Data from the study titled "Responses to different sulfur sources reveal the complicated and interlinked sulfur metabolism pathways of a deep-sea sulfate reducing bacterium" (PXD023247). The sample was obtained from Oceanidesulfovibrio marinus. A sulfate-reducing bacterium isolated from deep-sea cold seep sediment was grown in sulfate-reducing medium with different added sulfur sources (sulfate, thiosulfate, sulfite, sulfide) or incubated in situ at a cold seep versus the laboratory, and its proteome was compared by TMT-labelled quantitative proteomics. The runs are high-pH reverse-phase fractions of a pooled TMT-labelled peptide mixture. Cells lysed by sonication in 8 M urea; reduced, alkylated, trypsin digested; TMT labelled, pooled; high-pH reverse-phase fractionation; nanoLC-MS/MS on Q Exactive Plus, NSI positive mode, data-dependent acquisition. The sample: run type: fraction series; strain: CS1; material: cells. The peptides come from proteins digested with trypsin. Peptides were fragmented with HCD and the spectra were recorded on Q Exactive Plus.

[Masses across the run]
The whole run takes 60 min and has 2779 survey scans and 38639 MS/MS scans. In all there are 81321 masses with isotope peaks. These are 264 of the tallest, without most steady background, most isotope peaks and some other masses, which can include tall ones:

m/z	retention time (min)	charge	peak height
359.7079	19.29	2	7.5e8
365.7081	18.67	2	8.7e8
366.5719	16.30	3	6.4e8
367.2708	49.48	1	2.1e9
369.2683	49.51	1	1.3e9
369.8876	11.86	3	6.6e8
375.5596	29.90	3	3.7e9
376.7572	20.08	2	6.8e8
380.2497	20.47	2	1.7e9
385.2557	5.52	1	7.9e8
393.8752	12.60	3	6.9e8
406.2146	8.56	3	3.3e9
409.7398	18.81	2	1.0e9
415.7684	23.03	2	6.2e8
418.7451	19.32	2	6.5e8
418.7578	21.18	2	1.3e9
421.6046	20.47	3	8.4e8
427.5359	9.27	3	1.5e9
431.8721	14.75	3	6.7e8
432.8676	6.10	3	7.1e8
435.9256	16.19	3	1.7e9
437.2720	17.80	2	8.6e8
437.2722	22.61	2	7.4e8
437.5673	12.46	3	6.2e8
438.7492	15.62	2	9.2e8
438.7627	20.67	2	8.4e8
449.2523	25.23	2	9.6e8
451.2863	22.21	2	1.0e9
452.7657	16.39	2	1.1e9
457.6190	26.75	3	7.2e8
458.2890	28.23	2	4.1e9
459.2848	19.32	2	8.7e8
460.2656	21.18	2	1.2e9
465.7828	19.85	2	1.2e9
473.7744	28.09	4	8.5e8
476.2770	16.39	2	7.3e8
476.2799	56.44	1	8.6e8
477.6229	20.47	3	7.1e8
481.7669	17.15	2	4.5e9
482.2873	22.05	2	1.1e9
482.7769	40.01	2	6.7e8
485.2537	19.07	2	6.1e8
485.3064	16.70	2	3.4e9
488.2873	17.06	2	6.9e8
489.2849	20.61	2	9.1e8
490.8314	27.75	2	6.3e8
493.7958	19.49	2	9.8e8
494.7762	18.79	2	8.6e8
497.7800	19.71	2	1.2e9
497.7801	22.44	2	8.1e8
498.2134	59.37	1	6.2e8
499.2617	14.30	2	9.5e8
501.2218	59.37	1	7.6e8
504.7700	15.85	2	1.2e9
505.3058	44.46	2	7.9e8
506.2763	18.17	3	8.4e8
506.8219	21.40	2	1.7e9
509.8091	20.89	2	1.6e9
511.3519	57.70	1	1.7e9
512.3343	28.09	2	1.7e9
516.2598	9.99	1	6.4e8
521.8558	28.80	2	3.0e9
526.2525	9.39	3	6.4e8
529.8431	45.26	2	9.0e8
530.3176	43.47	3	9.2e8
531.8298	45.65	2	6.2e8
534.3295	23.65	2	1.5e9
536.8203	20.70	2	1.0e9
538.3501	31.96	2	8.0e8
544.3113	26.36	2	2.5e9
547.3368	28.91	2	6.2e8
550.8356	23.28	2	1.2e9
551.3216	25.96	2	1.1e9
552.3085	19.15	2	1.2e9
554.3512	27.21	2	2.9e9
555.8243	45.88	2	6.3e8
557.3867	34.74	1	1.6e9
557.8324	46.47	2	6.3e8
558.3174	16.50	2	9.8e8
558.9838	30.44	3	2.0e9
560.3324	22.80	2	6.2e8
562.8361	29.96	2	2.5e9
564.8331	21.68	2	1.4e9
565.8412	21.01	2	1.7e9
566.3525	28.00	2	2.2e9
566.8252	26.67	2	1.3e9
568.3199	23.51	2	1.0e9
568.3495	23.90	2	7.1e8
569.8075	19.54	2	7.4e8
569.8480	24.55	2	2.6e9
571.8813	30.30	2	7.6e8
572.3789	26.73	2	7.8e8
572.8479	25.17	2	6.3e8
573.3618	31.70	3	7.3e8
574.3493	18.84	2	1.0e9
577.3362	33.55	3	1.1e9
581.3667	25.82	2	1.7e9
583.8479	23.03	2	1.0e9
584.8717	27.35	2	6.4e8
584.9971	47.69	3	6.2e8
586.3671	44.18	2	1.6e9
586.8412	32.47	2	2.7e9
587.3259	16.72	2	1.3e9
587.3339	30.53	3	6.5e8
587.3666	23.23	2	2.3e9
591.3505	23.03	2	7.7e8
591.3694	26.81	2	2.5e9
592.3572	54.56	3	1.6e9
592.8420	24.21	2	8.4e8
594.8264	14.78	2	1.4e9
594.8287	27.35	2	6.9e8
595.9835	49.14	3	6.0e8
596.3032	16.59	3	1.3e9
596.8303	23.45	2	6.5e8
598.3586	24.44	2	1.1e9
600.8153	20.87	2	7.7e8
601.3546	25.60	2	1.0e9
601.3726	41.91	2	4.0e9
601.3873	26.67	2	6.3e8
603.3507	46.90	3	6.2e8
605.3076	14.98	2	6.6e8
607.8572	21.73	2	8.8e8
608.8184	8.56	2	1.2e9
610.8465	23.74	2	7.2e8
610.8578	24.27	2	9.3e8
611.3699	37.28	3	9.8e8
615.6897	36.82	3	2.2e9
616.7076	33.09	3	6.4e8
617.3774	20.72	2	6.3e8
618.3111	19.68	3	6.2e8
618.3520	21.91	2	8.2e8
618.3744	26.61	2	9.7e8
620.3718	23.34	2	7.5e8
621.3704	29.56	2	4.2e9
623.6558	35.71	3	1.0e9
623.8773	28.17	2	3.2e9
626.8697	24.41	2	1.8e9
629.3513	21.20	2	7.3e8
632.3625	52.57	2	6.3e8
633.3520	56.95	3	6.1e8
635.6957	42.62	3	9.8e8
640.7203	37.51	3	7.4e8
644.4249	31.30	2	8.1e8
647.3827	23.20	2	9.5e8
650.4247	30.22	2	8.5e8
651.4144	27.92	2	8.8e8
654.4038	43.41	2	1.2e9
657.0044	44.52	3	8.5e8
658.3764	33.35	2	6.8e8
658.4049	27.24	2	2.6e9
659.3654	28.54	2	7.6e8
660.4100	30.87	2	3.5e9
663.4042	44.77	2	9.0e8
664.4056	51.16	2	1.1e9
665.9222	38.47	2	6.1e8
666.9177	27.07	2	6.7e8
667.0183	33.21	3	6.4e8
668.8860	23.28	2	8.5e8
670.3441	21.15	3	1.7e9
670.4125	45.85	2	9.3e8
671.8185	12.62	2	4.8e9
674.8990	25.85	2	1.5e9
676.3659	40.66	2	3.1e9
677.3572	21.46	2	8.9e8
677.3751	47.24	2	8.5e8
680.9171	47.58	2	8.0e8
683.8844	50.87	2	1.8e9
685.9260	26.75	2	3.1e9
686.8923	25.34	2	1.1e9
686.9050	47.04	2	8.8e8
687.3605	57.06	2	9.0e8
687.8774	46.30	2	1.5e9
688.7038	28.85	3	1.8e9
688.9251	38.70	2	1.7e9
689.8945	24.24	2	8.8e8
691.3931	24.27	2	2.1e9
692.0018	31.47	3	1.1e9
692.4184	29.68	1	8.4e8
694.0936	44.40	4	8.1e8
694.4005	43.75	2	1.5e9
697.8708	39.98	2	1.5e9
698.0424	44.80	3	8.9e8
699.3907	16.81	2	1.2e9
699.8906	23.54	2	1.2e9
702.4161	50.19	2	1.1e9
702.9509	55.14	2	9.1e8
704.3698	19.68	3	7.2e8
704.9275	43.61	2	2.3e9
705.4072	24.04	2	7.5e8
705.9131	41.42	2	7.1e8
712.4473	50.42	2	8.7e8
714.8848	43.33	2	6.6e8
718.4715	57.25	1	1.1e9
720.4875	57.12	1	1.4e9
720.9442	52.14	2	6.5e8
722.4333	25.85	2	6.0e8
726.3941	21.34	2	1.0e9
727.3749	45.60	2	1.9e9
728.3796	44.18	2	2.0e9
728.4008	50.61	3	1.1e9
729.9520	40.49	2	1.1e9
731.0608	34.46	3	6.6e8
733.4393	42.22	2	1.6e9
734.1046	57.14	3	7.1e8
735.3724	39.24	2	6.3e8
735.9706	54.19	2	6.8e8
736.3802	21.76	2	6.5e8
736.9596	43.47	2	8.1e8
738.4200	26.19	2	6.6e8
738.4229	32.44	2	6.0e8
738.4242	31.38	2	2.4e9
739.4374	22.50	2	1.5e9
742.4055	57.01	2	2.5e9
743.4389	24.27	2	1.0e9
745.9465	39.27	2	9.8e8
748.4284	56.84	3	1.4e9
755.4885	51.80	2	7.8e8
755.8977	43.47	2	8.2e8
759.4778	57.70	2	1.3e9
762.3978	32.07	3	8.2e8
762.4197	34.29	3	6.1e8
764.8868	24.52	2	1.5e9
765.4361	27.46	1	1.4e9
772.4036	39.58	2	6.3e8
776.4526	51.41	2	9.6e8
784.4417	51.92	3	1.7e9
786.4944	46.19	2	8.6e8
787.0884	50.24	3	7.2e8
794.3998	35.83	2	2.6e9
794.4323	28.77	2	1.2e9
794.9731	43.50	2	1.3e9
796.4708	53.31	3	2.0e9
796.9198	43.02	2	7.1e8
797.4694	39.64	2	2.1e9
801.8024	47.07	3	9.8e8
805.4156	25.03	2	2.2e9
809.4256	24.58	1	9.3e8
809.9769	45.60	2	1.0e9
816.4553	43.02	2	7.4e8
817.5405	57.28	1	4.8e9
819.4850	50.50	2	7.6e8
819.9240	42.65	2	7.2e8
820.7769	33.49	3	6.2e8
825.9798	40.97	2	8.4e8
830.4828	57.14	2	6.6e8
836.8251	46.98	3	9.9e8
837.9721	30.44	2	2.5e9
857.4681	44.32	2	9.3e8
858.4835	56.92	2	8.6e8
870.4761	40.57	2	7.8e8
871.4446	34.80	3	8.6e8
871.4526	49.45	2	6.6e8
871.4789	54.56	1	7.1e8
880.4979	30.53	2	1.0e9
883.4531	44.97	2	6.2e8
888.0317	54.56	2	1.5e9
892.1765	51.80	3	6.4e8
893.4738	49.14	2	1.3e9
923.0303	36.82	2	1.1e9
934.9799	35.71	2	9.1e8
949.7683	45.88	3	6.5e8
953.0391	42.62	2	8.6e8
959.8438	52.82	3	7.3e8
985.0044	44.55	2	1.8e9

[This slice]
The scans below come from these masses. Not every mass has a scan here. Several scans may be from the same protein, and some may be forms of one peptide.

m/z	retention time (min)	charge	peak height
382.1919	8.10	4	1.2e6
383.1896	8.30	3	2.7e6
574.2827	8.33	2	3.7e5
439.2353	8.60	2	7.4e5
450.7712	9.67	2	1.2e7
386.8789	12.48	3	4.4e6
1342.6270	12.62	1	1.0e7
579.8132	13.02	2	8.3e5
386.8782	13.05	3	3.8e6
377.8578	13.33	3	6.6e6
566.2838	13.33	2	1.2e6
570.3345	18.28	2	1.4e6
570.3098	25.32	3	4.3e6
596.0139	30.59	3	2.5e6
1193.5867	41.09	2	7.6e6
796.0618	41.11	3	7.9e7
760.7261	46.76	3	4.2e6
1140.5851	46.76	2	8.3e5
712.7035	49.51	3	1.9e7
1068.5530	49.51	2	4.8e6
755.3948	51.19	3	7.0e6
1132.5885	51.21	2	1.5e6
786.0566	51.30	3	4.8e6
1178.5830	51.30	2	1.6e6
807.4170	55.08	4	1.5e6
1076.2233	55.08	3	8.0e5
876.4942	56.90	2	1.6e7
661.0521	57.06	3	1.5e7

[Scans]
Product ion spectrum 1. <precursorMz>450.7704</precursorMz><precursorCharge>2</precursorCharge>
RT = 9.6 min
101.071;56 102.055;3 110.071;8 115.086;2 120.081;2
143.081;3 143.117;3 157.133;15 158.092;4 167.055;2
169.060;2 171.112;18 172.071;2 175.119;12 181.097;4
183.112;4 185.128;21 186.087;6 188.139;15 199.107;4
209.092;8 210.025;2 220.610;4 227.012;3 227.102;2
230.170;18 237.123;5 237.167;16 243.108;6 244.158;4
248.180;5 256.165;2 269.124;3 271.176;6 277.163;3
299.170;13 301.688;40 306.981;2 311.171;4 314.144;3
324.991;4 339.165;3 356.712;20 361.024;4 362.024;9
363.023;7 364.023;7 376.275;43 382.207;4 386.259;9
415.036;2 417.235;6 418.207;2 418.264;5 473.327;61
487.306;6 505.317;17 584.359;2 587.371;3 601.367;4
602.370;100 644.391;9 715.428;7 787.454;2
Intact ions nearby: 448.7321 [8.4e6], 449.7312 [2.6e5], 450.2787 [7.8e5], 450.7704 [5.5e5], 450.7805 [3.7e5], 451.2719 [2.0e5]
Peak assignments: nothing assigned
Hits: not identified

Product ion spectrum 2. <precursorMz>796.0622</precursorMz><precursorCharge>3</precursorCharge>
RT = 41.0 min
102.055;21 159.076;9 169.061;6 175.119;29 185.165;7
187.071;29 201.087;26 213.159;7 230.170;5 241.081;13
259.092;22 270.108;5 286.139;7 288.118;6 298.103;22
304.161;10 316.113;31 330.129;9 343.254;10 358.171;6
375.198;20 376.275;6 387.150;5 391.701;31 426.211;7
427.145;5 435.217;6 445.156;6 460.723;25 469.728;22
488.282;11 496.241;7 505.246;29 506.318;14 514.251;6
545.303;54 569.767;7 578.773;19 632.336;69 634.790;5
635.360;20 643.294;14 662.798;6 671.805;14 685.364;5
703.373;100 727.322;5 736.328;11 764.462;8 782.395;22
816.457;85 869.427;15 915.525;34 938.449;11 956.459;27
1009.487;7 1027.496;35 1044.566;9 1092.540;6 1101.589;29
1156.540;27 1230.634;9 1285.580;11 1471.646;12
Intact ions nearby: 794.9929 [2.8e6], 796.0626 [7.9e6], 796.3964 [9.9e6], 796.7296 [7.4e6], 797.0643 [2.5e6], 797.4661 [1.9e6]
Peak assignments:
102.055: immonium E
159.076: internal-SA
169.061: internal-EG-H2O
175.119: y1
185.165: internal-VL-CO
187.071: internal-EG
201.087: internal-AE
213.159: internal-VL
230.170: intact tag
241.081: internal-EE-H2O
259.092: internal-EE
270.108: internal-SAE-H2O
286.139: internal-GEV
288.118: internal-SAE
298.103: internal-EEG-H2O
304.161: y2
316.113: internal-EEG
330.129: internal-AEE
343.254: b1
358.171: y3-NH3
375.198: y3
387.150: internal-AEEG
445.156: internal-EEGE
488.282: y4
506.318: b2
545.303: y5
632.336: y6
635.360: b3
685.364: y7-H2O
703.373: y7
782.395: b4
816.457: y8
869.427: b5
915.525: y9
938.449: b6-H2O
956.459: b6
1009.487: b7-H2O
1027.496: b7
1044.566: y10
1092.540: b8-CH4SO
1101.589: y11
1156.540: b8
1230.634: y12
1285.580: b9
1471.646: b11
Hits:
1. [TMT6plex]-LYEM[Oxidation]SSAEEGEVLASGLAER (confident, 99%)
Source protein: Acetate kinase (ackA, A0A6P1ZHA9)

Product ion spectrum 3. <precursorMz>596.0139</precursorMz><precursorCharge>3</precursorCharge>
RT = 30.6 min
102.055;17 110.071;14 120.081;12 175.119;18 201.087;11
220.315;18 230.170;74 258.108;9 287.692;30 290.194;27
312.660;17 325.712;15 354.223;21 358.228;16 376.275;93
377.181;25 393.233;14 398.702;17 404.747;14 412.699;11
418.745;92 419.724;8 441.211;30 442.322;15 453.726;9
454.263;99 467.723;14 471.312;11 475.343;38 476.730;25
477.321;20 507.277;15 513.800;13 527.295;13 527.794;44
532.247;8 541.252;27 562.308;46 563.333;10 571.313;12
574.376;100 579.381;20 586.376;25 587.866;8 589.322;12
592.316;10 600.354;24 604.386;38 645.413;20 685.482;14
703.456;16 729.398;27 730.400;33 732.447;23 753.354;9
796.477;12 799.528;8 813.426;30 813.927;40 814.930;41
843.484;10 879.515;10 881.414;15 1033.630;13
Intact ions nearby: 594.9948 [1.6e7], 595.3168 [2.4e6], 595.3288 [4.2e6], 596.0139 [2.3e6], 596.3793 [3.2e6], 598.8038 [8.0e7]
Peak assignments:
102.055: immonium E
110.071: immonium H
120.081: immonium F
201.087: internal-EA
230.170: intact tag
258.108: internal-AGE
287.692: y3++
290.194: b3++
325.712: b4++
354.223: b5++
376.275: y1
377.181: internal-AFSA
418.745: b6++
442.322: b2
454.263: b7++
477.321: y2
527.794: b8++
562.308: b9-H2O++
571.313: b9++
574.376: y3
579.381: b3
645.413: y4
729.398: y12++
732.447: y5
879.515: y6
Hits:
1. [TMT6plex]-VLHAGEAFSAPTK[TMT6plex] (confident, 99%)
Source protein: Acetate kinase (ackA, A0A6P1ZHA9)

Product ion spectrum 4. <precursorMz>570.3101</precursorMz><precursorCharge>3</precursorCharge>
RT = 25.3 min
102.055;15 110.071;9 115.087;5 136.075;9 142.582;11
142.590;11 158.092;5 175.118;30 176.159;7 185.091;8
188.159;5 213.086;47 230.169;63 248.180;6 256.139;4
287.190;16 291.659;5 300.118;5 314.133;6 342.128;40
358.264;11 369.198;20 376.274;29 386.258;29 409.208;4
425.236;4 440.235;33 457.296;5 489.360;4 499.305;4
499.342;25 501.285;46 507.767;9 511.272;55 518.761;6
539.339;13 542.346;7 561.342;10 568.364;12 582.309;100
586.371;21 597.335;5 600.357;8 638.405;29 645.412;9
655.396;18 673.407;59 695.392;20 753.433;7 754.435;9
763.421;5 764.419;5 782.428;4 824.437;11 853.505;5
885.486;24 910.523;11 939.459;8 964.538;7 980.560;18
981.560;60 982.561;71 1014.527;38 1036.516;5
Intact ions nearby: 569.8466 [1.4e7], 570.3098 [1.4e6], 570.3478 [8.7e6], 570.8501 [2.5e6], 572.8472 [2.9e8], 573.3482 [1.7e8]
Peak assignments:
102.055: immonium E
110.071: immonium H
158.092: y1-NH3
175.118: y1
185.091: internal-SP
213.086: internal-PD
230.169: intact tag
256.139: y5++
287.190: b1
291.659: y6++
300.118: internal-SPD
342.128: internal-PDE
358.264: a2
369.198: y3
386.258: b2
440.235: y4
499.342: b3
511.272: y5
518.761: y10++
568.364: b4-H2O
582.309: y6
586.371: b4
645.412: a5
655.396: b5-H2O
673.407: b5
695.392: y7
824.437: y8
885.486: b7
939.459: y9
1014.527: b8
1036.516: y10
Hits:
1. [TMT6plex]-GVISSPDEIAAAGHR (confident, 99%)
Source protein: Acetate kinase (ackA, A0A6P1ZHA9)

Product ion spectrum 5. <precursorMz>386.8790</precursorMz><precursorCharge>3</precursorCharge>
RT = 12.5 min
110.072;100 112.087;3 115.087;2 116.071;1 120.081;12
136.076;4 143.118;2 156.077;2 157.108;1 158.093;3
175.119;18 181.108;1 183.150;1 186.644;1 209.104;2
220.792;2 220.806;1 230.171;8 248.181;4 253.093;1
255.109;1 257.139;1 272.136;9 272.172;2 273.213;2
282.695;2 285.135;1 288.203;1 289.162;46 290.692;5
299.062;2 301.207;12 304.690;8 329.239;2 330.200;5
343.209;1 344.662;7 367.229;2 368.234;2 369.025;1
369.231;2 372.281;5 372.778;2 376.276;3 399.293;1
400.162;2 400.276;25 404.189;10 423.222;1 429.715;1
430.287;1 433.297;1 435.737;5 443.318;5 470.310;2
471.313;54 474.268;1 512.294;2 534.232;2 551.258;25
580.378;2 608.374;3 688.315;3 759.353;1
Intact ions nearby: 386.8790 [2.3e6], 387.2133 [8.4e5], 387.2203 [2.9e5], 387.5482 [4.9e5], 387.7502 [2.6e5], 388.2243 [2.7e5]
Peak assignments:
110.072: immonium H
112.087: immonium R-NH3
120.081: immonium F
157.108: y1-H2O
158.093: y1-NH3
175.119: y1
181.108: internal-AH-CO
209.104: internal-AH
230.171: intact tag
257.139: internal-HF-CO
272.136: y2-NH3
273.213: a1
285.135: internal-HF
289.162: y2
301.207: b1
304.690: b4++
344.662: y5++
372.281: a2
400.162: internal-HFN[Deamidated]
400.276: b2
404.189: y3
429.715: y7++
435.737: b6++
443.318: a3
471.313: b3
534.232: y4-NH3
551.258: y4
580.378: a4
608.374: b4
688.315: y5
759.353: y6
Hits:
1. [TMT6plex]-AVAHFN[Deamidated]NR (confident, 99%)
Source protein: DUF309 domain-containing protein (DQK91_07330, A0A6P1ZM24)

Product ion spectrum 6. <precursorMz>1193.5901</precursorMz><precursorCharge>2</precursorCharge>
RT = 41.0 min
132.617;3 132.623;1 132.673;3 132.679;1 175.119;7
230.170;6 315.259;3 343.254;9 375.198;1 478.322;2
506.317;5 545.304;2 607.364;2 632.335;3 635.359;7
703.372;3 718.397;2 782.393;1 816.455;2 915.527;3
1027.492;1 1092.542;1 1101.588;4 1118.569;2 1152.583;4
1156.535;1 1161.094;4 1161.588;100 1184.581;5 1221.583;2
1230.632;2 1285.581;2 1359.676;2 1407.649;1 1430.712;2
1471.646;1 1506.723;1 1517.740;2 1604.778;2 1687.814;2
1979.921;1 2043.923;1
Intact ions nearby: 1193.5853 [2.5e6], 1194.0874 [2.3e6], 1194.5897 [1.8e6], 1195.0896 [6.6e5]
The same neutral mass as scan 2, at another charge and at about the same time. Shared peaks include scan 2's y3, y5, y6, y7, y8, y9, y11 and y12.
Peak assignments:
175.119: y1
230.170: intact tag
315.259: a1
343.254: b1
375.198: y3
478.322: a2
506.317: b2
545.304: y5
607.364: a3
632.335: y6
635.359: b3
703.372: y7
718.397: b4-CH4SO
782.393: b4
816.455: y8
915.527: y9
1027.492: b7
1092.542: b8-CH4SO
1101.588: y11
1156.535: b8
1161.588: precursor-CH4SO++
1184.581: precursor-H2O++
1221.583: b9-CH4SO
1230.632: y12
1285.581: b9
1359.676: y13
1407.649: b11-CH4SO
1430.712: y14
1471.646: b11
1506.723: b12-CH4SO
1517.740: y15
1604.778: y16
1687.814: y17-CH4SO
1979.921: y19-CH4SO
2043.923: y19
Hits:
1. [TMT6plex]-LYEM[Oxidation]SSAEEGEVLASGLAER (confident, 99%)
Source protein: Acetate kinase (ackA, A0A6P1ZHA9)

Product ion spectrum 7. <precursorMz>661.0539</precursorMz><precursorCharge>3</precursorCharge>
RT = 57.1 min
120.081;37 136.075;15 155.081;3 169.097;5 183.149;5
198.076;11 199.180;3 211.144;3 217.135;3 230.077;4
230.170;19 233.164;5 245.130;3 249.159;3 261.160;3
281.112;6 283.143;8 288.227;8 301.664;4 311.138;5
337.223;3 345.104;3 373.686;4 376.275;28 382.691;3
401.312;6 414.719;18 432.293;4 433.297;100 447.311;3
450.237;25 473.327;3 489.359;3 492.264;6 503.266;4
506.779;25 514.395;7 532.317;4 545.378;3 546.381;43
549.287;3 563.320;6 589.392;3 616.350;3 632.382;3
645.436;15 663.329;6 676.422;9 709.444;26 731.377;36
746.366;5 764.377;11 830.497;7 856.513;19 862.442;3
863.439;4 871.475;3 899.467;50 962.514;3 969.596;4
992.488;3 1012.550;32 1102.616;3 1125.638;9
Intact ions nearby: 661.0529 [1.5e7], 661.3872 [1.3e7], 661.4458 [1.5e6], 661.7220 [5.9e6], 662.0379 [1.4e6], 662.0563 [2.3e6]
Peak assignments:
120.081: immonium F
136.075: immonium Y
169.097: internal-PA
230.170: intact tag
233.164: internal-IF-CO
261.160: internal-IF
283.143: internal-FY-CO
311.138: internal-FY
376.275: y1
433.297: y2
503.266: b3
546.381: y3
616.350: b4
709.444: y4
731.377: b5
856.513: y5
871.475: a7
899.467: b7
969.596: y6
1012.550: b8
1125.638: b9
Hits:
1. [TMT6plex]-TGDIDPAIIFYLGK[TMT6plex] (confident, 99%)
Source protein: Acetate kinase (ackA, A0A6P1ZHA9)

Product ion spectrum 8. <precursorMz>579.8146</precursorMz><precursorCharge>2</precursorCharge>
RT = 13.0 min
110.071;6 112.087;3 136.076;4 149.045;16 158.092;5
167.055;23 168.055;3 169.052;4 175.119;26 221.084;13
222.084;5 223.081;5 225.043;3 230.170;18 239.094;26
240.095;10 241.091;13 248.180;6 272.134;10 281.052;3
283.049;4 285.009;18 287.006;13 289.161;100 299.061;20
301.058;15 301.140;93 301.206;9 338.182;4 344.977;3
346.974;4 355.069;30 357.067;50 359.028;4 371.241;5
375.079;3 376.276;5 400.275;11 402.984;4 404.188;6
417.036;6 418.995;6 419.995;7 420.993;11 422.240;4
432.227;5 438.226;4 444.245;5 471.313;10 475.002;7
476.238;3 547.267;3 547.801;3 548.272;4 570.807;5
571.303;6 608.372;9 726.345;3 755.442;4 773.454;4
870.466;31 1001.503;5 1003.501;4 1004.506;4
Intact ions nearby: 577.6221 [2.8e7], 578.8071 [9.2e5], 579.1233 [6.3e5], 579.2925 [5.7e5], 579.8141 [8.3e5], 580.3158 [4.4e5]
Same neutral mass as scan 5, at another charge. The peaks in common include scan 5's b1, b2, b3, b4, y1, y2 and y3.
Peak assignments:
110.071: immonium H
112.087: immonium R-NH3
158.092: y1-NH3
175.119: y1
230.170: intact tag
272.134: y2-NH3
289.161: y2
301.206: b1
400.275: b2
404.188: y3
471.313: b3
570.807: precursor-H2O++
571.303: precursor-NH3++
608.372: b4
755.442: b5
870.466: b6
Hits:
1. [TMT6plex]-AVAHFN[Deamidated]NR (confident, 99%)
Source protein: DUF309 domain-containing protein (DQK91_07330, A0A6P1ZM24)

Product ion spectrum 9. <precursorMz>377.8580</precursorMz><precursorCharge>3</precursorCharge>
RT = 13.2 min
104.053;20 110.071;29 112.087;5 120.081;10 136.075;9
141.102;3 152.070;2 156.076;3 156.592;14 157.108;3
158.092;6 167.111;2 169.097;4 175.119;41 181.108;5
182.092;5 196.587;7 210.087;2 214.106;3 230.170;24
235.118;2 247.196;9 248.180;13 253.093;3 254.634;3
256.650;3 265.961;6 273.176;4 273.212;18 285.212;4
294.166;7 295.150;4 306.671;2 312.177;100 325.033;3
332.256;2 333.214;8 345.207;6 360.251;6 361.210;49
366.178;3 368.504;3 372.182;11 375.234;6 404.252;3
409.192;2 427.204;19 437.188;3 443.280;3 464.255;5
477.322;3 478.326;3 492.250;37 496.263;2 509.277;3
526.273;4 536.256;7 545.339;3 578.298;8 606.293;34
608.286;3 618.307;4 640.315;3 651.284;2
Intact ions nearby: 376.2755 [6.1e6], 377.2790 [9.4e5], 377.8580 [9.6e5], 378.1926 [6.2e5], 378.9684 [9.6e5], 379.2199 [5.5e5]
Peak assignments:
104.053: immonium M
110.071: immonium H
112.087: immonium R-NH3
156.592: y2++
157.108: y1-H2O
158.092: y1-NH3
175.119: y1
214.106: y3++
230.170: intact tag
253.093: internal-DH
254.634: y4-H2O++
294.166: y2-H2O
295.150: y2-NH3
312.177: y2
333.214: a1
361.210: b1
372.182: precursor-NH3+++
409.192: y3-H2O
427.204: y3
464.255: a2
492.250: b2
526.273: y4
578.298: a3
606.293: b3
640.315: y5
Hits:
1. [TMT6plex]-MMNVDHR (confident, 99%)
Source protein: Thiamine-binding protein (DQK91_14970, A0A6P1ZE65)

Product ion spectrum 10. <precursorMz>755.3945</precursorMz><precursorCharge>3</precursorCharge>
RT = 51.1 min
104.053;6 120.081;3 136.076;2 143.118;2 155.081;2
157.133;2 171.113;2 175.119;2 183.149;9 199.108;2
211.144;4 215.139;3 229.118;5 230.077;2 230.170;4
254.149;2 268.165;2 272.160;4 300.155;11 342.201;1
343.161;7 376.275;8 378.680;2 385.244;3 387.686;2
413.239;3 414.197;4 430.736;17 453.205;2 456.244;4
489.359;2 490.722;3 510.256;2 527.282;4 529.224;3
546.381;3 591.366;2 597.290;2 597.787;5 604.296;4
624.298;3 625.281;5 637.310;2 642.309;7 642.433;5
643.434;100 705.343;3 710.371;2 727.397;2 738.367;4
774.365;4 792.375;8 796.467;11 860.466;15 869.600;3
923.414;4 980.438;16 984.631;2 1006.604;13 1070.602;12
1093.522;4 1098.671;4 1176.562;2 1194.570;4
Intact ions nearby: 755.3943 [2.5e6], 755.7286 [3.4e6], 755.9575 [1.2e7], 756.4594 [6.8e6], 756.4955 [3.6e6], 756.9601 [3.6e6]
Peak assignments:
104.053: immonium M
175.119: y1
230.170: intact tag
254.149: internal-GLT-H2O
268.165: internal-LPG
272.160: internal-GLT
430.736: y8++
604.296: b3
705.343: b4
774.365: b5-H2O
792.375: b5
796.467: y8-CH4SO
860.466: y8
923.414: b6
980.438: b7
1006.604: y10-CH4SO
1070.602: y10
1093.522: b8
1176.562: b9-H2O
1194.570: b9
Hits:
1. [TMT6plex]-C[Carbamidomethyl]VDTSMGLTPLPGLIM[Oxidation]GTR (confident, 99%)
Source protein: Acetate kinase (ackA, A0A6P1ZHA9)

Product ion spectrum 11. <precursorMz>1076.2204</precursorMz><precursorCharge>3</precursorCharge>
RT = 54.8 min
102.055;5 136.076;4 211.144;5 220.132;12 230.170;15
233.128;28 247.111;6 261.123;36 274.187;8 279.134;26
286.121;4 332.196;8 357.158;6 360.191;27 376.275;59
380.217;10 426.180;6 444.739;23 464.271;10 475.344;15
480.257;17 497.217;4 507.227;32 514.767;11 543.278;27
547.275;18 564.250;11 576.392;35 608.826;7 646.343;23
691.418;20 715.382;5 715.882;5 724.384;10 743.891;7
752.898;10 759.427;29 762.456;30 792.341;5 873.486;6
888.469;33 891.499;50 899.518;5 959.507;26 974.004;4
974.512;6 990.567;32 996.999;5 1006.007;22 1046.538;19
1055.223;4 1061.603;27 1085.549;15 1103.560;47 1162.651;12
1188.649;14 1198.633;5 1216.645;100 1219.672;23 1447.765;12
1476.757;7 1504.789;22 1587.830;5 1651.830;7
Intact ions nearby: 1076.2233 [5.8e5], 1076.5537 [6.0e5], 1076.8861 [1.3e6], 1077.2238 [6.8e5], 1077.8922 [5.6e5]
Peak assignments:
102.055: immonium E
136.076: immonium Y
211.144: internal-LP
230.170: intact tag
233.128: internal-PY-CO
247.111: internal-VM[Oxidation]
261.123: internal-PY
286.121: internal-GPM
360.191: internal-PYV
376.275: y1
475.344: y2
507.227: internal-PYVM[Oxidation]
547.275: b3
564.250: internal-PYVM[Oxidation]G
576.392: y3
646.343: b4
691.418: y4
715.382: y12-H2O++
715.882: y12-H2O++ isotope
724.384: y12++
743.891: y13-H2O++
752.898: y13++
759.427: b5
762.456: y5
873.486: y6-H2O
888.469: b6
891.499: y6
959.507: b7
974.004: y17-CH4SO++
974.512: y17-CH4SO++ isotope
990.567: y7
996.999: y17-H2O++
1006.007: y17++
1046.538: b8
1061.603: y8
1085.549: b9-H2O
1103.560: b9
1162.651: y9
1188.649: a10
1198.633: b10-H2O
1216.645: b10
1219.672: y10
1447.765: y12
1476.757: b12
1504.789: y13
1587.830: y14-CH4SO
1651.830: y14
Hits:
1. [TMT6plex]-AMDVIEASGLPYVM[Oxidation]GPMGTAVEADTVK[TMT6plex] (confident, 98%)
Source protein: Thiamine-binding protein (DQK91_14970, A0A6P1ZE65)

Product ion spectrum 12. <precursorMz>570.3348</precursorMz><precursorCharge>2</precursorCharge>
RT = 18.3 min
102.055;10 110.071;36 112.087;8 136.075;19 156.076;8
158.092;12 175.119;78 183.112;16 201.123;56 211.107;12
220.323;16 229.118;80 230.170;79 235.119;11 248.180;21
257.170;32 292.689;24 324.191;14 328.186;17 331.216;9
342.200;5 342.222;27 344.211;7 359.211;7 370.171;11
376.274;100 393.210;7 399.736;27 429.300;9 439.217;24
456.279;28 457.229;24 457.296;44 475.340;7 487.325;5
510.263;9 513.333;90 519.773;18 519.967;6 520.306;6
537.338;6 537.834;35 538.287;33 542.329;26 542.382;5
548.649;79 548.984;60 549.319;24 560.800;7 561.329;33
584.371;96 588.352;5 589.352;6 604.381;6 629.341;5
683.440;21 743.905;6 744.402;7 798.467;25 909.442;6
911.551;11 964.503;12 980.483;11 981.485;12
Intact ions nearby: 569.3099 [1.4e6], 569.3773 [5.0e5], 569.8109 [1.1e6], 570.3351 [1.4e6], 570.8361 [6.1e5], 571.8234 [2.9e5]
Peak assignments:
102.055: a1
110.071: immonium H
201.123: a2
211.107: b2-H2O
229.118: b2
230.170: intact tag
324.191: b3-H2O
328.186: internal-VLD
342.200: b3
342.222: y4++
376.274: y1
399.736: y5++
439.217: b4-H2O
456.279: y6++
457.229: b4
513.333: y2
538.287: b5-H2O
561.329: precursor-H2O++
584.371: y3
683.440: y4
798.467: y5
911.551: y6
Hits:
1. EVLDVAHK[TMT6plex] (confident, 99%)
Source protein: Thiamine-binding protein (DQK91_14970, A0A6P1ZE65)

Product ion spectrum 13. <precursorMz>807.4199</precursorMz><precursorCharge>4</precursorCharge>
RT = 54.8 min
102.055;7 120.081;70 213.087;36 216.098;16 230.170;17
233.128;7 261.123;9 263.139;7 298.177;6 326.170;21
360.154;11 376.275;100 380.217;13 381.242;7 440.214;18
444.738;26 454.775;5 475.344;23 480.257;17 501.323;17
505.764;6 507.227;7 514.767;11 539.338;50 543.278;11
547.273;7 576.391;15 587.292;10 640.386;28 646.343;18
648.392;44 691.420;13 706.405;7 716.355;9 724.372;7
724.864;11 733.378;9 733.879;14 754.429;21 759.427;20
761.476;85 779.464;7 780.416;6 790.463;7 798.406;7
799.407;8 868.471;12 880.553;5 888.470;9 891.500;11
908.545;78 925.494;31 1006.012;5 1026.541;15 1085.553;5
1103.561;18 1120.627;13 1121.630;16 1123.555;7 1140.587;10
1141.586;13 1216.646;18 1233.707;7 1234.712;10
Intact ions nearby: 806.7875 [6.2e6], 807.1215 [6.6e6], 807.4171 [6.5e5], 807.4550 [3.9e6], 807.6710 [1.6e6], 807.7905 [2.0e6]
Peak assignments:
102.055: immonium E
216.098: internal-ASG
230.170: intact tag
376.275: y1
475.344: y2
547.273: b3
576.391: y3
646.343: b4
691.420: y4
759.427: b5
888.470: b6
891.500: y6
1006.012: y17++
1085.553: b9-H2O
1103.561: b9
1216.646: b10
Hits:
1. [TMT6plex]-AMDVIEASGLPYVMGPM[Oxidation]GTAVEADTVK[TMT6plex] (possible, 50%)
2. [TMT6plex]-AMDVIEASGLPYVM[Oxidation]GPMGTAVEADTVK[TMT6plex] (possible, 40%)
Positional isomers that this scan does not fully resolve.
Source protein: Thiamine-binding protein (DQK91_14970, A0A6P1ZE65)

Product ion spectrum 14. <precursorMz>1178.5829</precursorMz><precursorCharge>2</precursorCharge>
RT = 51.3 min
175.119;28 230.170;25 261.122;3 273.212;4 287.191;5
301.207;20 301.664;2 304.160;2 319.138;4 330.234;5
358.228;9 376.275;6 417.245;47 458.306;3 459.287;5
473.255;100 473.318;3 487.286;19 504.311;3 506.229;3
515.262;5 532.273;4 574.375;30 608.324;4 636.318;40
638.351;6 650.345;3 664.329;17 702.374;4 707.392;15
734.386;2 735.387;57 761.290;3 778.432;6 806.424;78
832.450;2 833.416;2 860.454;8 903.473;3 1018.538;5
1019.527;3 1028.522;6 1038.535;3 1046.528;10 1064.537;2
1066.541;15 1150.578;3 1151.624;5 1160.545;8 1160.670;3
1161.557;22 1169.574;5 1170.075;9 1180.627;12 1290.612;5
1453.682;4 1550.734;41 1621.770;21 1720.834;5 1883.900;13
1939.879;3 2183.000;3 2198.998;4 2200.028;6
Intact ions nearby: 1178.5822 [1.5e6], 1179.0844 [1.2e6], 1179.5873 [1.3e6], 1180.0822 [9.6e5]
Peak assignments:
175.119: y1
230.170: intact tag
261.122: internal-PY
287.191: b1
304.160: y2
330.234: a2
358.228: b2
417.245: y3
473.255: b3
532.273: y4
608.324: a4
636.318: b4
702.374: y6
707.392: a5
735.387: b5
778.432: a6
806.424: b6
833.416: y7
903.473: b7
1066.541: b8
1169.574: precursor-H2O++
1170.075: precursor-H2O++ isotope
1290.612: y11
1453.682: y12
1550.734: y13
1621.770: y14
1720.834: y15
1883.900: y16
Hits:
1. [TMT6plex]-GADYVAPYLPSC[Carbamidomethyl]MGLDLER (confident, 99%)
Source protein: DUF309 domain-containing protein (DQK91_07330, A0A6P1ZM24)

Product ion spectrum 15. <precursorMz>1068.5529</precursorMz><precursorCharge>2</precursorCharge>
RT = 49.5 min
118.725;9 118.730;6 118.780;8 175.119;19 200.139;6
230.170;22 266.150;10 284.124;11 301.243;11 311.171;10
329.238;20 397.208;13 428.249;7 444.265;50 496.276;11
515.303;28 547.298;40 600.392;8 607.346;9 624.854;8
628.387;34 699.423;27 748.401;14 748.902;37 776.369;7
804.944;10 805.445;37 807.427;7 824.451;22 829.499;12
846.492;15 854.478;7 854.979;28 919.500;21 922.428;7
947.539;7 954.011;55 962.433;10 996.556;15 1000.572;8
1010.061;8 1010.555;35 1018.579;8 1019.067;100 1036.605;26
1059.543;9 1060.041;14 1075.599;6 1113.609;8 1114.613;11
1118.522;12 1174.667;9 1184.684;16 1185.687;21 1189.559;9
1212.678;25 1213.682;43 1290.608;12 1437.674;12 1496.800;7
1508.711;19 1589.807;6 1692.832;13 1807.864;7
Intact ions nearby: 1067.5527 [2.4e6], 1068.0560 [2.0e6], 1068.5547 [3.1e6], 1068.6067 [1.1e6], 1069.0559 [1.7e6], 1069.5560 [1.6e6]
Peak assignments:
175.119: y1
230.170: intact tag
301.243: a1
329.238: b1
444.265: b2
515.303: b3
547.298: y4
600.392: a4
628.387: b4
699.423: b5
776.369: y6
846.492: b6
947.539: b7
962.433: y8
1000.572: b8-H2O
1018.579: b8
1059.543: precursor-H2O++
1060.041: precursor-NH3++
1075.599: b9
1118.522: y10
1174.667: b10
1189.559: y11
1213.682: b11-H2O
1290.608: y12
1437.674: y13
1508.711: y14
1589.807: b14
1692.832: y16
1807.864: y17
Hits:
1. [TMT6plex]-VDAIAFTAGVGENDSWVR (confident, 99%)
Source protein: Acetate kinase (ackA, A0A6P1ZHA9)

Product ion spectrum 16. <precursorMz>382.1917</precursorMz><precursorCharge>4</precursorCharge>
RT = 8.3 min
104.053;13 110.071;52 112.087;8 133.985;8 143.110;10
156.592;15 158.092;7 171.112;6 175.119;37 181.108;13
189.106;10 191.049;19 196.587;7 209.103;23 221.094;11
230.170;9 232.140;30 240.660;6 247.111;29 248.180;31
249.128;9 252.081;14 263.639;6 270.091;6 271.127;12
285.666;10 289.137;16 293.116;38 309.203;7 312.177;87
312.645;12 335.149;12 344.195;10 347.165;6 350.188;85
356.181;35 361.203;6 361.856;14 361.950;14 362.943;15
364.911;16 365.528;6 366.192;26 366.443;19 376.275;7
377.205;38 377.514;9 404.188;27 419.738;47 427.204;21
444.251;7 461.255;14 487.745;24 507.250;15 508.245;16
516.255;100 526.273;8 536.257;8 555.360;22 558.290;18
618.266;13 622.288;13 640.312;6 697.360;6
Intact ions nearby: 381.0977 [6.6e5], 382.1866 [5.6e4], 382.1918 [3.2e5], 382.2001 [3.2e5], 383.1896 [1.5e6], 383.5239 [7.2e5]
Peak assignments:
104.053: immonium M
110.071: immonium H
112.087: immonium R-NH3
156.592: y2++
158.092: y1-NH3
175.119: y1
230.170: intact tag
263.639: y4++
312.177: y2
427.204: y3
526.273: y4
640.312: y5
Hits:
1. [TMT6plex]-VYMMMNVDHR with an M+1 precursor (probable, 95%)
Source protein: Thiamine-binding protein (DQK91_14970, A0A6P1ZE65)

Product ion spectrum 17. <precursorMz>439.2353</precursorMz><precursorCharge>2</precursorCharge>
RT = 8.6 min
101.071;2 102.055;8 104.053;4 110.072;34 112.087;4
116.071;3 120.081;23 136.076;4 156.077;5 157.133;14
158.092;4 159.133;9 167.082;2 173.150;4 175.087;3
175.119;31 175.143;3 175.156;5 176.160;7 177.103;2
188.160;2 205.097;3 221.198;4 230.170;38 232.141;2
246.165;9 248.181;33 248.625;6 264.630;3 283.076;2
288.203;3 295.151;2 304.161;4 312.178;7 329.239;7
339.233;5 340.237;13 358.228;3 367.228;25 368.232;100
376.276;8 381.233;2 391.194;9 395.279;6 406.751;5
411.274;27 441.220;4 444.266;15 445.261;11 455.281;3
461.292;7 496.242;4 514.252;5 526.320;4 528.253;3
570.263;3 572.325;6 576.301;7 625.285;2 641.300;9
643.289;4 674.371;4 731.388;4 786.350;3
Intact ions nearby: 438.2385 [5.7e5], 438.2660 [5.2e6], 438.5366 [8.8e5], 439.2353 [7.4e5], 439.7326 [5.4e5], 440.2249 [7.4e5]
Peak assignments: nothing assigned
Hits: not identified

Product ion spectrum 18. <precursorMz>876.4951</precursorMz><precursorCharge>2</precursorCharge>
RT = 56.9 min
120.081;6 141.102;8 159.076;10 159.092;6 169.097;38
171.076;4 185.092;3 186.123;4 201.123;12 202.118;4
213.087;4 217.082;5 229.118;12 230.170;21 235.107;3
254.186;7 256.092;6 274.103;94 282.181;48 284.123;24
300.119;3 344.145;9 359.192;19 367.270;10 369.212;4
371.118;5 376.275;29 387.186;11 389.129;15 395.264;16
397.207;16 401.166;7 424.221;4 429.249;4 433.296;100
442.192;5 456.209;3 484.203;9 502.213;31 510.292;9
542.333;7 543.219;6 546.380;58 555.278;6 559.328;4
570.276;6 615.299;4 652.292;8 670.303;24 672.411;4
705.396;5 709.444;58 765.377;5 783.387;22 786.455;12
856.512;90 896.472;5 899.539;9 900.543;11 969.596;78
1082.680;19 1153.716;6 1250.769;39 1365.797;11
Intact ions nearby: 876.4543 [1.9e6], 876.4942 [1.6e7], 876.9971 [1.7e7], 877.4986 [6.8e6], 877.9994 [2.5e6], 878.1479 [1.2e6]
Against scan 7, this peptide measures about 229.16 Da lighter. Recurring here: scan 7's y1, y2, y3, y4, y5 and y6. Moved by the same mass: scan 7's b3 to 274.103, b4 to 387.186, b5 to 502.213, b7 to 670.303, b8 to 783.387.
Peak assignments:
120.081: immonium F
141.102: internal-PA-CO
159.076: b2
169.097: internal-PA
185.092: internal-DP-CO
201.123: internal-DI-CO
213.087: internal-DP
229.118: internal-DI
230.170: intact tag
256.092: b3-H2O
274.103: b3
282.181: internal-PAI
284.123: internal-DPA
344.145: internal-DID
359.192: a4
376.275: y1
387.186: b4
395.264: internal-PAII
397.207: internal-IDPA
401.166: internal-GDID
424.221: internal-IFY
433.296: y2
484.203: b5-H2O
502.213: b5
542.333: internal-PAIIF
546.380: y3
652.292: b7-H2O
670.303: b7
705.396: internal-PAIIFY
709.444: y4
765.377: b8-H2O
783.387: b8
856.512: y5
896.472: b9
969.596: y6
1082.680: y7
1153.716: y8
1250.769: y9
1365.797: y10
Hits:
1. TGDIDPAIIFYLGK[TMT6plex] (confident, 99%)
Source protein: Acetate kinase (ackA, A0A6P1ZHA9)

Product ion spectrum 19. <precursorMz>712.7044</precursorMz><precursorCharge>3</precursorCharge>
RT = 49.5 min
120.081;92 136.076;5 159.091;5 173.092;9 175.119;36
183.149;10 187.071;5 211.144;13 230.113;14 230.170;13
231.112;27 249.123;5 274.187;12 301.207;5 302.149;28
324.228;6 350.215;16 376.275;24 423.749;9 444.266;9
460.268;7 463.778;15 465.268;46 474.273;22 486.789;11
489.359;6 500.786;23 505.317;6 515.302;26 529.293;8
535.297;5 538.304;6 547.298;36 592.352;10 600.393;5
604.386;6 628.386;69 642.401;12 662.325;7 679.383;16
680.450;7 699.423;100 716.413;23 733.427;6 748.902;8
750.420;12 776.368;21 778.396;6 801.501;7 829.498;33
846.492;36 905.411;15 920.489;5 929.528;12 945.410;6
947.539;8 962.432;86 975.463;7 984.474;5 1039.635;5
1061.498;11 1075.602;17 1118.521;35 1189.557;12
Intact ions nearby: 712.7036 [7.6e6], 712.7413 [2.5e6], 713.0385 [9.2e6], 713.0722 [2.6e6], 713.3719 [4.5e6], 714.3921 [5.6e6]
Same neutral mass as scan 15, at another charge and at about the same time. Shared peaks include scan 15's b7, b9, y1, y4, y6, y8, y10 and y11.
Peak assignments:
120.081: immonium F
159.091: immonium W
173.092: internal-TA
175.119: y1
187.071: internal-DA
230.113: internal-TAG
230.170: intact tag
231.112: internal-FT-H2O
249.123: internal-FT
274.187: y2
444.266: b2
460.268: y3
515.302: b3
529.293: y4-H2O
547.298: y4
600.393: a4
628.386: b4
662.325: y5
699.423: b5
776.368: y6
846.492: b6
905.411: y7
929.528: b7-H2O
945.410: y8-NH3
947.539: b7
962.432: y8
1061.498: y9
1075.602: b9
1118.521: y10
1189.557: y11
Hits:
1. [TMT6plex]-VDAIAFTAGVGENDSWVR (confident, 99%)
Source protein: Acetate kinase (ackA, A0A6P1ZHA9)
Looks chimeric with: [TMT6plex]-IASSAGIPLLSM[Oxidation]ASSEK[TMT6plex] (3+), giving y1 376.275, y2 505.317, y3 592.352, y4 679.383, b6 716.413, y5 750.420, b7 829.498, b9 1039.635

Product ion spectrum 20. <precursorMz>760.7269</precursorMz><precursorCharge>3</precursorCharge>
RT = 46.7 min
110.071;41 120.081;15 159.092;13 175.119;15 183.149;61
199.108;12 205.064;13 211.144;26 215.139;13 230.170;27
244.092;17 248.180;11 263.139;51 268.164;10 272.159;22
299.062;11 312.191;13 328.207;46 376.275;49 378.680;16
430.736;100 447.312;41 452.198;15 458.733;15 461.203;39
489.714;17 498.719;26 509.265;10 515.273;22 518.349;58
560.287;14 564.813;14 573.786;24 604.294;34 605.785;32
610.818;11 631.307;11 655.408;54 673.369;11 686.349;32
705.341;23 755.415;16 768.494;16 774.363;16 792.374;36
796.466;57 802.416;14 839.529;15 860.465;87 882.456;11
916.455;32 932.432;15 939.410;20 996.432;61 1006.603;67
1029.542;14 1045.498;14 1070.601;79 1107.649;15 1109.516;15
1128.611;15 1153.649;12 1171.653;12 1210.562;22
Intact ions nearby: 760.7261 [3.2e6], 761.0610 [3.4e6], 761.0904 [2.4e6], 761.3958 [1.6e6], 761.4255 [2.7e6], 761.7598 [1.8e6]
Against scan 10, this peptide measures about 16.00 Da heavier. Shared peaks include scan 10's b3, b4, b5, y1, y8, y8++ and y10. Shifted by that mass: scan 10's b6 to 939.410, b7 to 996.432, b8 to 1109.516, b9 to 1210.562.
Peak assignments:
175.119: y1
230.170: intact tag
268.164: internal-LPG
272.159: internal-GLT
312.191: internal-LTP
430.736: y8++
604.294: b3
705.341: b4
774.363: b5-H2O
792.374: b5
796.466: y8-CH4SO
860.465: y8
932.432: b7-CH4SO
939.410: b6
996.432: b7
1006.603: y10-CH4SO
1070.601: y10
1107.649: y11-CH4SO
1109.516: b8
1153.649: y11-H2O
1171.653: y11
1210.562: b9
Hits:
1. [TMT6plex]-C[Carbamidomethyl]VDTSM[Oxidation]GLTPLPGLIM[Oxidation]GTR (confident, 98%)
Source protein: Acetate kinase (ackA, A0A6P1ZHA9)

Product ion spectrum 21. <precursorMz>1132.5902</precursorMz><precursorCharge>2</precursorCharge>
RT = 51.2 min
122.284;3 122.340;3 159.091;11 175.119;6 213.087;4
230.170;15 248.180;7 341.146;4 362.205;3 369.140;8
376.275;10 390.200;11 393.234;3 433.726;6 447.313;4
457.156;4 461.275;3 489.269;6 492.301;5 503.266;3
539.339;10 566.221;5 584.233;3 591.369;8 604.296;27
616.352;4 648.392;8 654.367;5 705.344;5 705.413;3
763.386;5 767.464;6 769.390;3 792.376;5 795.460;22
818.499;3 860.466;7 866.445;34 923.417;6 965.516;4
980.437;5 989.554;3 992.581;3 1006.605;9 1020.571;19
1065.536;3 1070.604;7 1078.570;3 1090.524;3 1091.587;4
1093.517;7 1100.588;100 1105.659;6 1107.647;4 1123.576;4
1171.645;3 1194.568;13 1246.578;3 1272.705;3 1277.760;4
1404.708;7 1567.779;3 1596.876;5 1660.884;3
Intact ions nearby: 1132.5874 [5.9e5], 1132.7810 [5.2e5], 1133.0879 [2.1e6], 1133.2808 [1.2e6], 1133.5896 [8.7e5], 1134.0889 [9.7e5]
The same neutral mass as scan 10, at another charge and at about the same time. Shared peaks include scan 10's b5, b6, b7, b8, b9, y1, y8 and y10.
Peak assignments:
175.119: y1
230.170: intact tag
362.205: a1
390.200: b1
461.275: a2
489.269: b2
604.296: b3
705.344: b4
792.376: b5
860.466: y8
923.417: b6
980.437: b7
1006.605: y10-CH4SO
1070.604: y10
1093.517: b8
1100.588: precursor-CH4SO++
1107.647: y11-CH4SO
1123.576: precursor-H2O++
1171.645: y11
1194.568: b9
1277.760: y13-CH4SO
1404.708: b11
1596.876: y16-CH4SO
1660.884: y16
Hits:
1. [TMT6plex]-C[Carbamidomethyl]VDTSMGLTPLPGLIM[Oxidation]GTR (confident, 99%)
Source protein: Acetate kinase (ackA, A0A6P1ZHA9)

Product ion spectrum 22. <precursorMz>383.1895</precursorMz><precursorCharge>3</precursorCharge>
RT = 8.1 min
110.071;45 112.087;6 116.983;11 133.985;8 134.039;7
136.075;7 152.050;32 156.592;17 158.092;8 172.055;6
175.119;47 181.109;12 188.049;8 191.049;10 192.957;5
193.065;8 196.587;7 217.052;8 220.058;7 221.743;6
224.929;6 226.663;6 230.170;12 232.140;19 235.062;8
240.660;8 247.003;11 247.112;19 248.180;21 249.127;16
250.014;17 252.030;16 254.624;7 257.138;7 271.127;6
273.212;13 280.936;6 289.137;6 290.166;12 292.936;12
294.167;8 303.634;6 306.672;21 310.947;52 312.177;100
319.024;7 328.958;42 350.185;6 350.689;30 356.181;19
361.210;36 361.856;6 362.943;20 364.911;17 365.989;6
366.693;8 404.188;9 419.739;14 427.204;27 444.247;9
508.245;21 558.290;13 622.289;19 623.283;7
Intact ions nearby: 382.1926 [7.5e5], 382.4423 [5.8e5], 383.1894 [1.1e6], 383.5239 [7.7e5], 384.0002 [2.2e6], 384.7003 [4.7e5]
Against scan 9, the neutral mass is about 15.99 Da heavier. Recurring here: scan 9's b1, y1, y2, y2++ and y3. Moved by the same mass: that scan's b2 to 508.245, b3 to 622.289.
Peak assignments:
110.071: immonium H
112.087: immonium R-NH3
156.592: y2++
158.092: y1-NH3
175.119: y1
230.170: intact tag
294.167: y2-H2O
312.177: y2
361.210: b1
361.856: precursor-CH4SO+++
427.204: y3
444.247: b2-CH4SO
508.245: b2
558.290: b3-CH4SO
622.289: b3
623.283: y5-NH3
Hits:
1. [TMT6plex]-MM[Oxidation]NVDHR (confident, 99%)
Source protein: Thiamine-binding protein (DQK91_14970, A0A6P1ZE65)

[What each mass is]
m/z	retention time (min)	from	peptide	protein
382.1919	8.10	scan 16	[TMT6plex]-VYMMMNVDHR with an M+1 precursor	Thiamine-binding protein (A0A6P1ZE65)
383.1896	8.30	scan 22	[TMT6plex]-MM[Oxidation]NVDHR	Thiamine-binding protein (A0A6P1ZE65)
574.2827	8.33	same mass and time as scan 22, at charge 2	[TMT6plex]-MM[Oxidation]NVDHR	Thiamine-binding protein (A0A6P1ZE65)
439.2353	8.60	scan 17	unknown	-
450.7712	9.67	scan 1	unknown	-
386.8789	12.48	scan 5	[TMT6plex]-AVAHFN[Deamidated]NR	DUF309 domain-containing protein (A0A6P1ZM24)
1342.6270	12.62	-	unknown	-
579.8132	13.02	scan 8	[TMT6plex]-AVAHFN[Deamidated]NR	DUF309 domain-containing protein (A0A6P1ZM24)
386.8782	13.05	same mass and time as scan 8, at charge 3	[TMT6plex]-AVAHFN[Deamidated]NR	DUF309 domain-containing protein (A0A6P1ZM24)
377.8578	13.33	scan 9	[TMT6plex]-MMNVDHR	Thiamine-binding protein (A0A6P1ZE65)
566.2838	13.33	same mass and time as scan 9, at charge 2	[TMT6plex]-MMNVDHR	Thiamine-binding protein (A0A6P1ZE65)
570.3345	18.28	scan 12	EVLDVAHK[TMT6plex]	Thiamine-binding protein (A0A6P1ZE65)
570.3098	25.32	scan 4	[TMT6plex]-GVISSPDEIAAAGHR	ackA
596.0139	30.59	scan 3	[TMT6plex]-VLHAGEAFSAPTK[TMT6plex]	ackA
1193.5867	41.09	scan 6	[TMT6plex]-LYEM[Oxidation]SSAEEGEVLASGLAER	ackA
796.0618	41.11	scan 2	[TMT6plex]-LYEM[Oxidation]SSAEEGEVLASGLAER	ackA
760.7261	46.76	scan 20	[TMT6plex]-C[Carbamidomethyl]VDTSM[Oxidation]GLTPLPGLIM[Oxidation]GTR	ackA
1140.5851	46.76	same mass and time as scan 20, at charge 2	[TMT6plex]-C[Carbamidomethyl]VDTSM[Oxidation]GLTPLPGLIM[Oxidation]GTR	ackA
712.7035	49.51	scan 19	[TMT6plex]-VDAIAFTAGVGENDSWVR	ackA
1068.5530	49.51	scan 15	[TMT6plex]-VDAIAFTAGVGENDSWVR	ackA
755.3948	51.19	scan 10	[TMT6plex]-C[Carbamidomethyl]VDTSMGLTPLPGLIM[Oxidation]GTR	ackA
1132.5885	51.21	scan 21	[TMT6plex]-C[Carbamidomethyl]VDTSMGLTPLPGLIM[Oxidation]GTR	ackA
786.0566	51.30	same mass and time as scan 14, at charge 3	[TMT6plex]-GADYVAPYLPSC[Carbamidomethyl]MGLDLER	DUF309 domain-containing protein (A0A6P1ZM24)
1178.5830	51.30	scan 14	[TMT6plex]-GADYVAPYLPSC[Carbamidomethyl]MGLDLER	DUF309 domain-containing protein (A0A6P1ZM24)
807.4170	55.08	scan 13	[TMT6plex]-AMDVIEASGLPYVMGPM[Oxidation]GTAVEADTVK[TMT6plex] (site uncertain)	Thiamine-binding protein (A0A6P1ZE65)
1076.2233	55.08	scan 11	[TMT6plex]-AMDVIEASGLPYVM[Oxidation]GPMGTAVEADTVK[TMT6plex]	Thiamine-binding protein (A0A6P1ZE65)
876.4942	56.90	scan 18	TGDIDPAIIFYLGK[TMT6plex]	ackA
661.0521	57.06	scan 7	[TMT6plex]-TGDIDPAIIFYLGK[TMT6plex]	ackA

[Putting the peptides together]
- Scans 2, 3, 4, 6, 7, 10, 15, 18, 19, 20 and 21: 6 peptides of Acetate kinase (ackA, A0A6P1ZHA9). These scans cover residues 17-36, 84-111, 230-262 and 329-346 of its 404 residues.
- Scans 5, 8 and 14: 2 peptides of DUF309 domain-containing protein (DQK91_07330, A0A6P1ZM24). These scans cover residues 19-26 and 78-96 of its 128 residues.
- Scans 9, 11, 12, 13, 16 and 22: 4 peptides of Thiamine-binding protein (DQK91_14970, A0A6P1ZE65). These scans cover residues 25-59 and 71-80 of its 103 residues.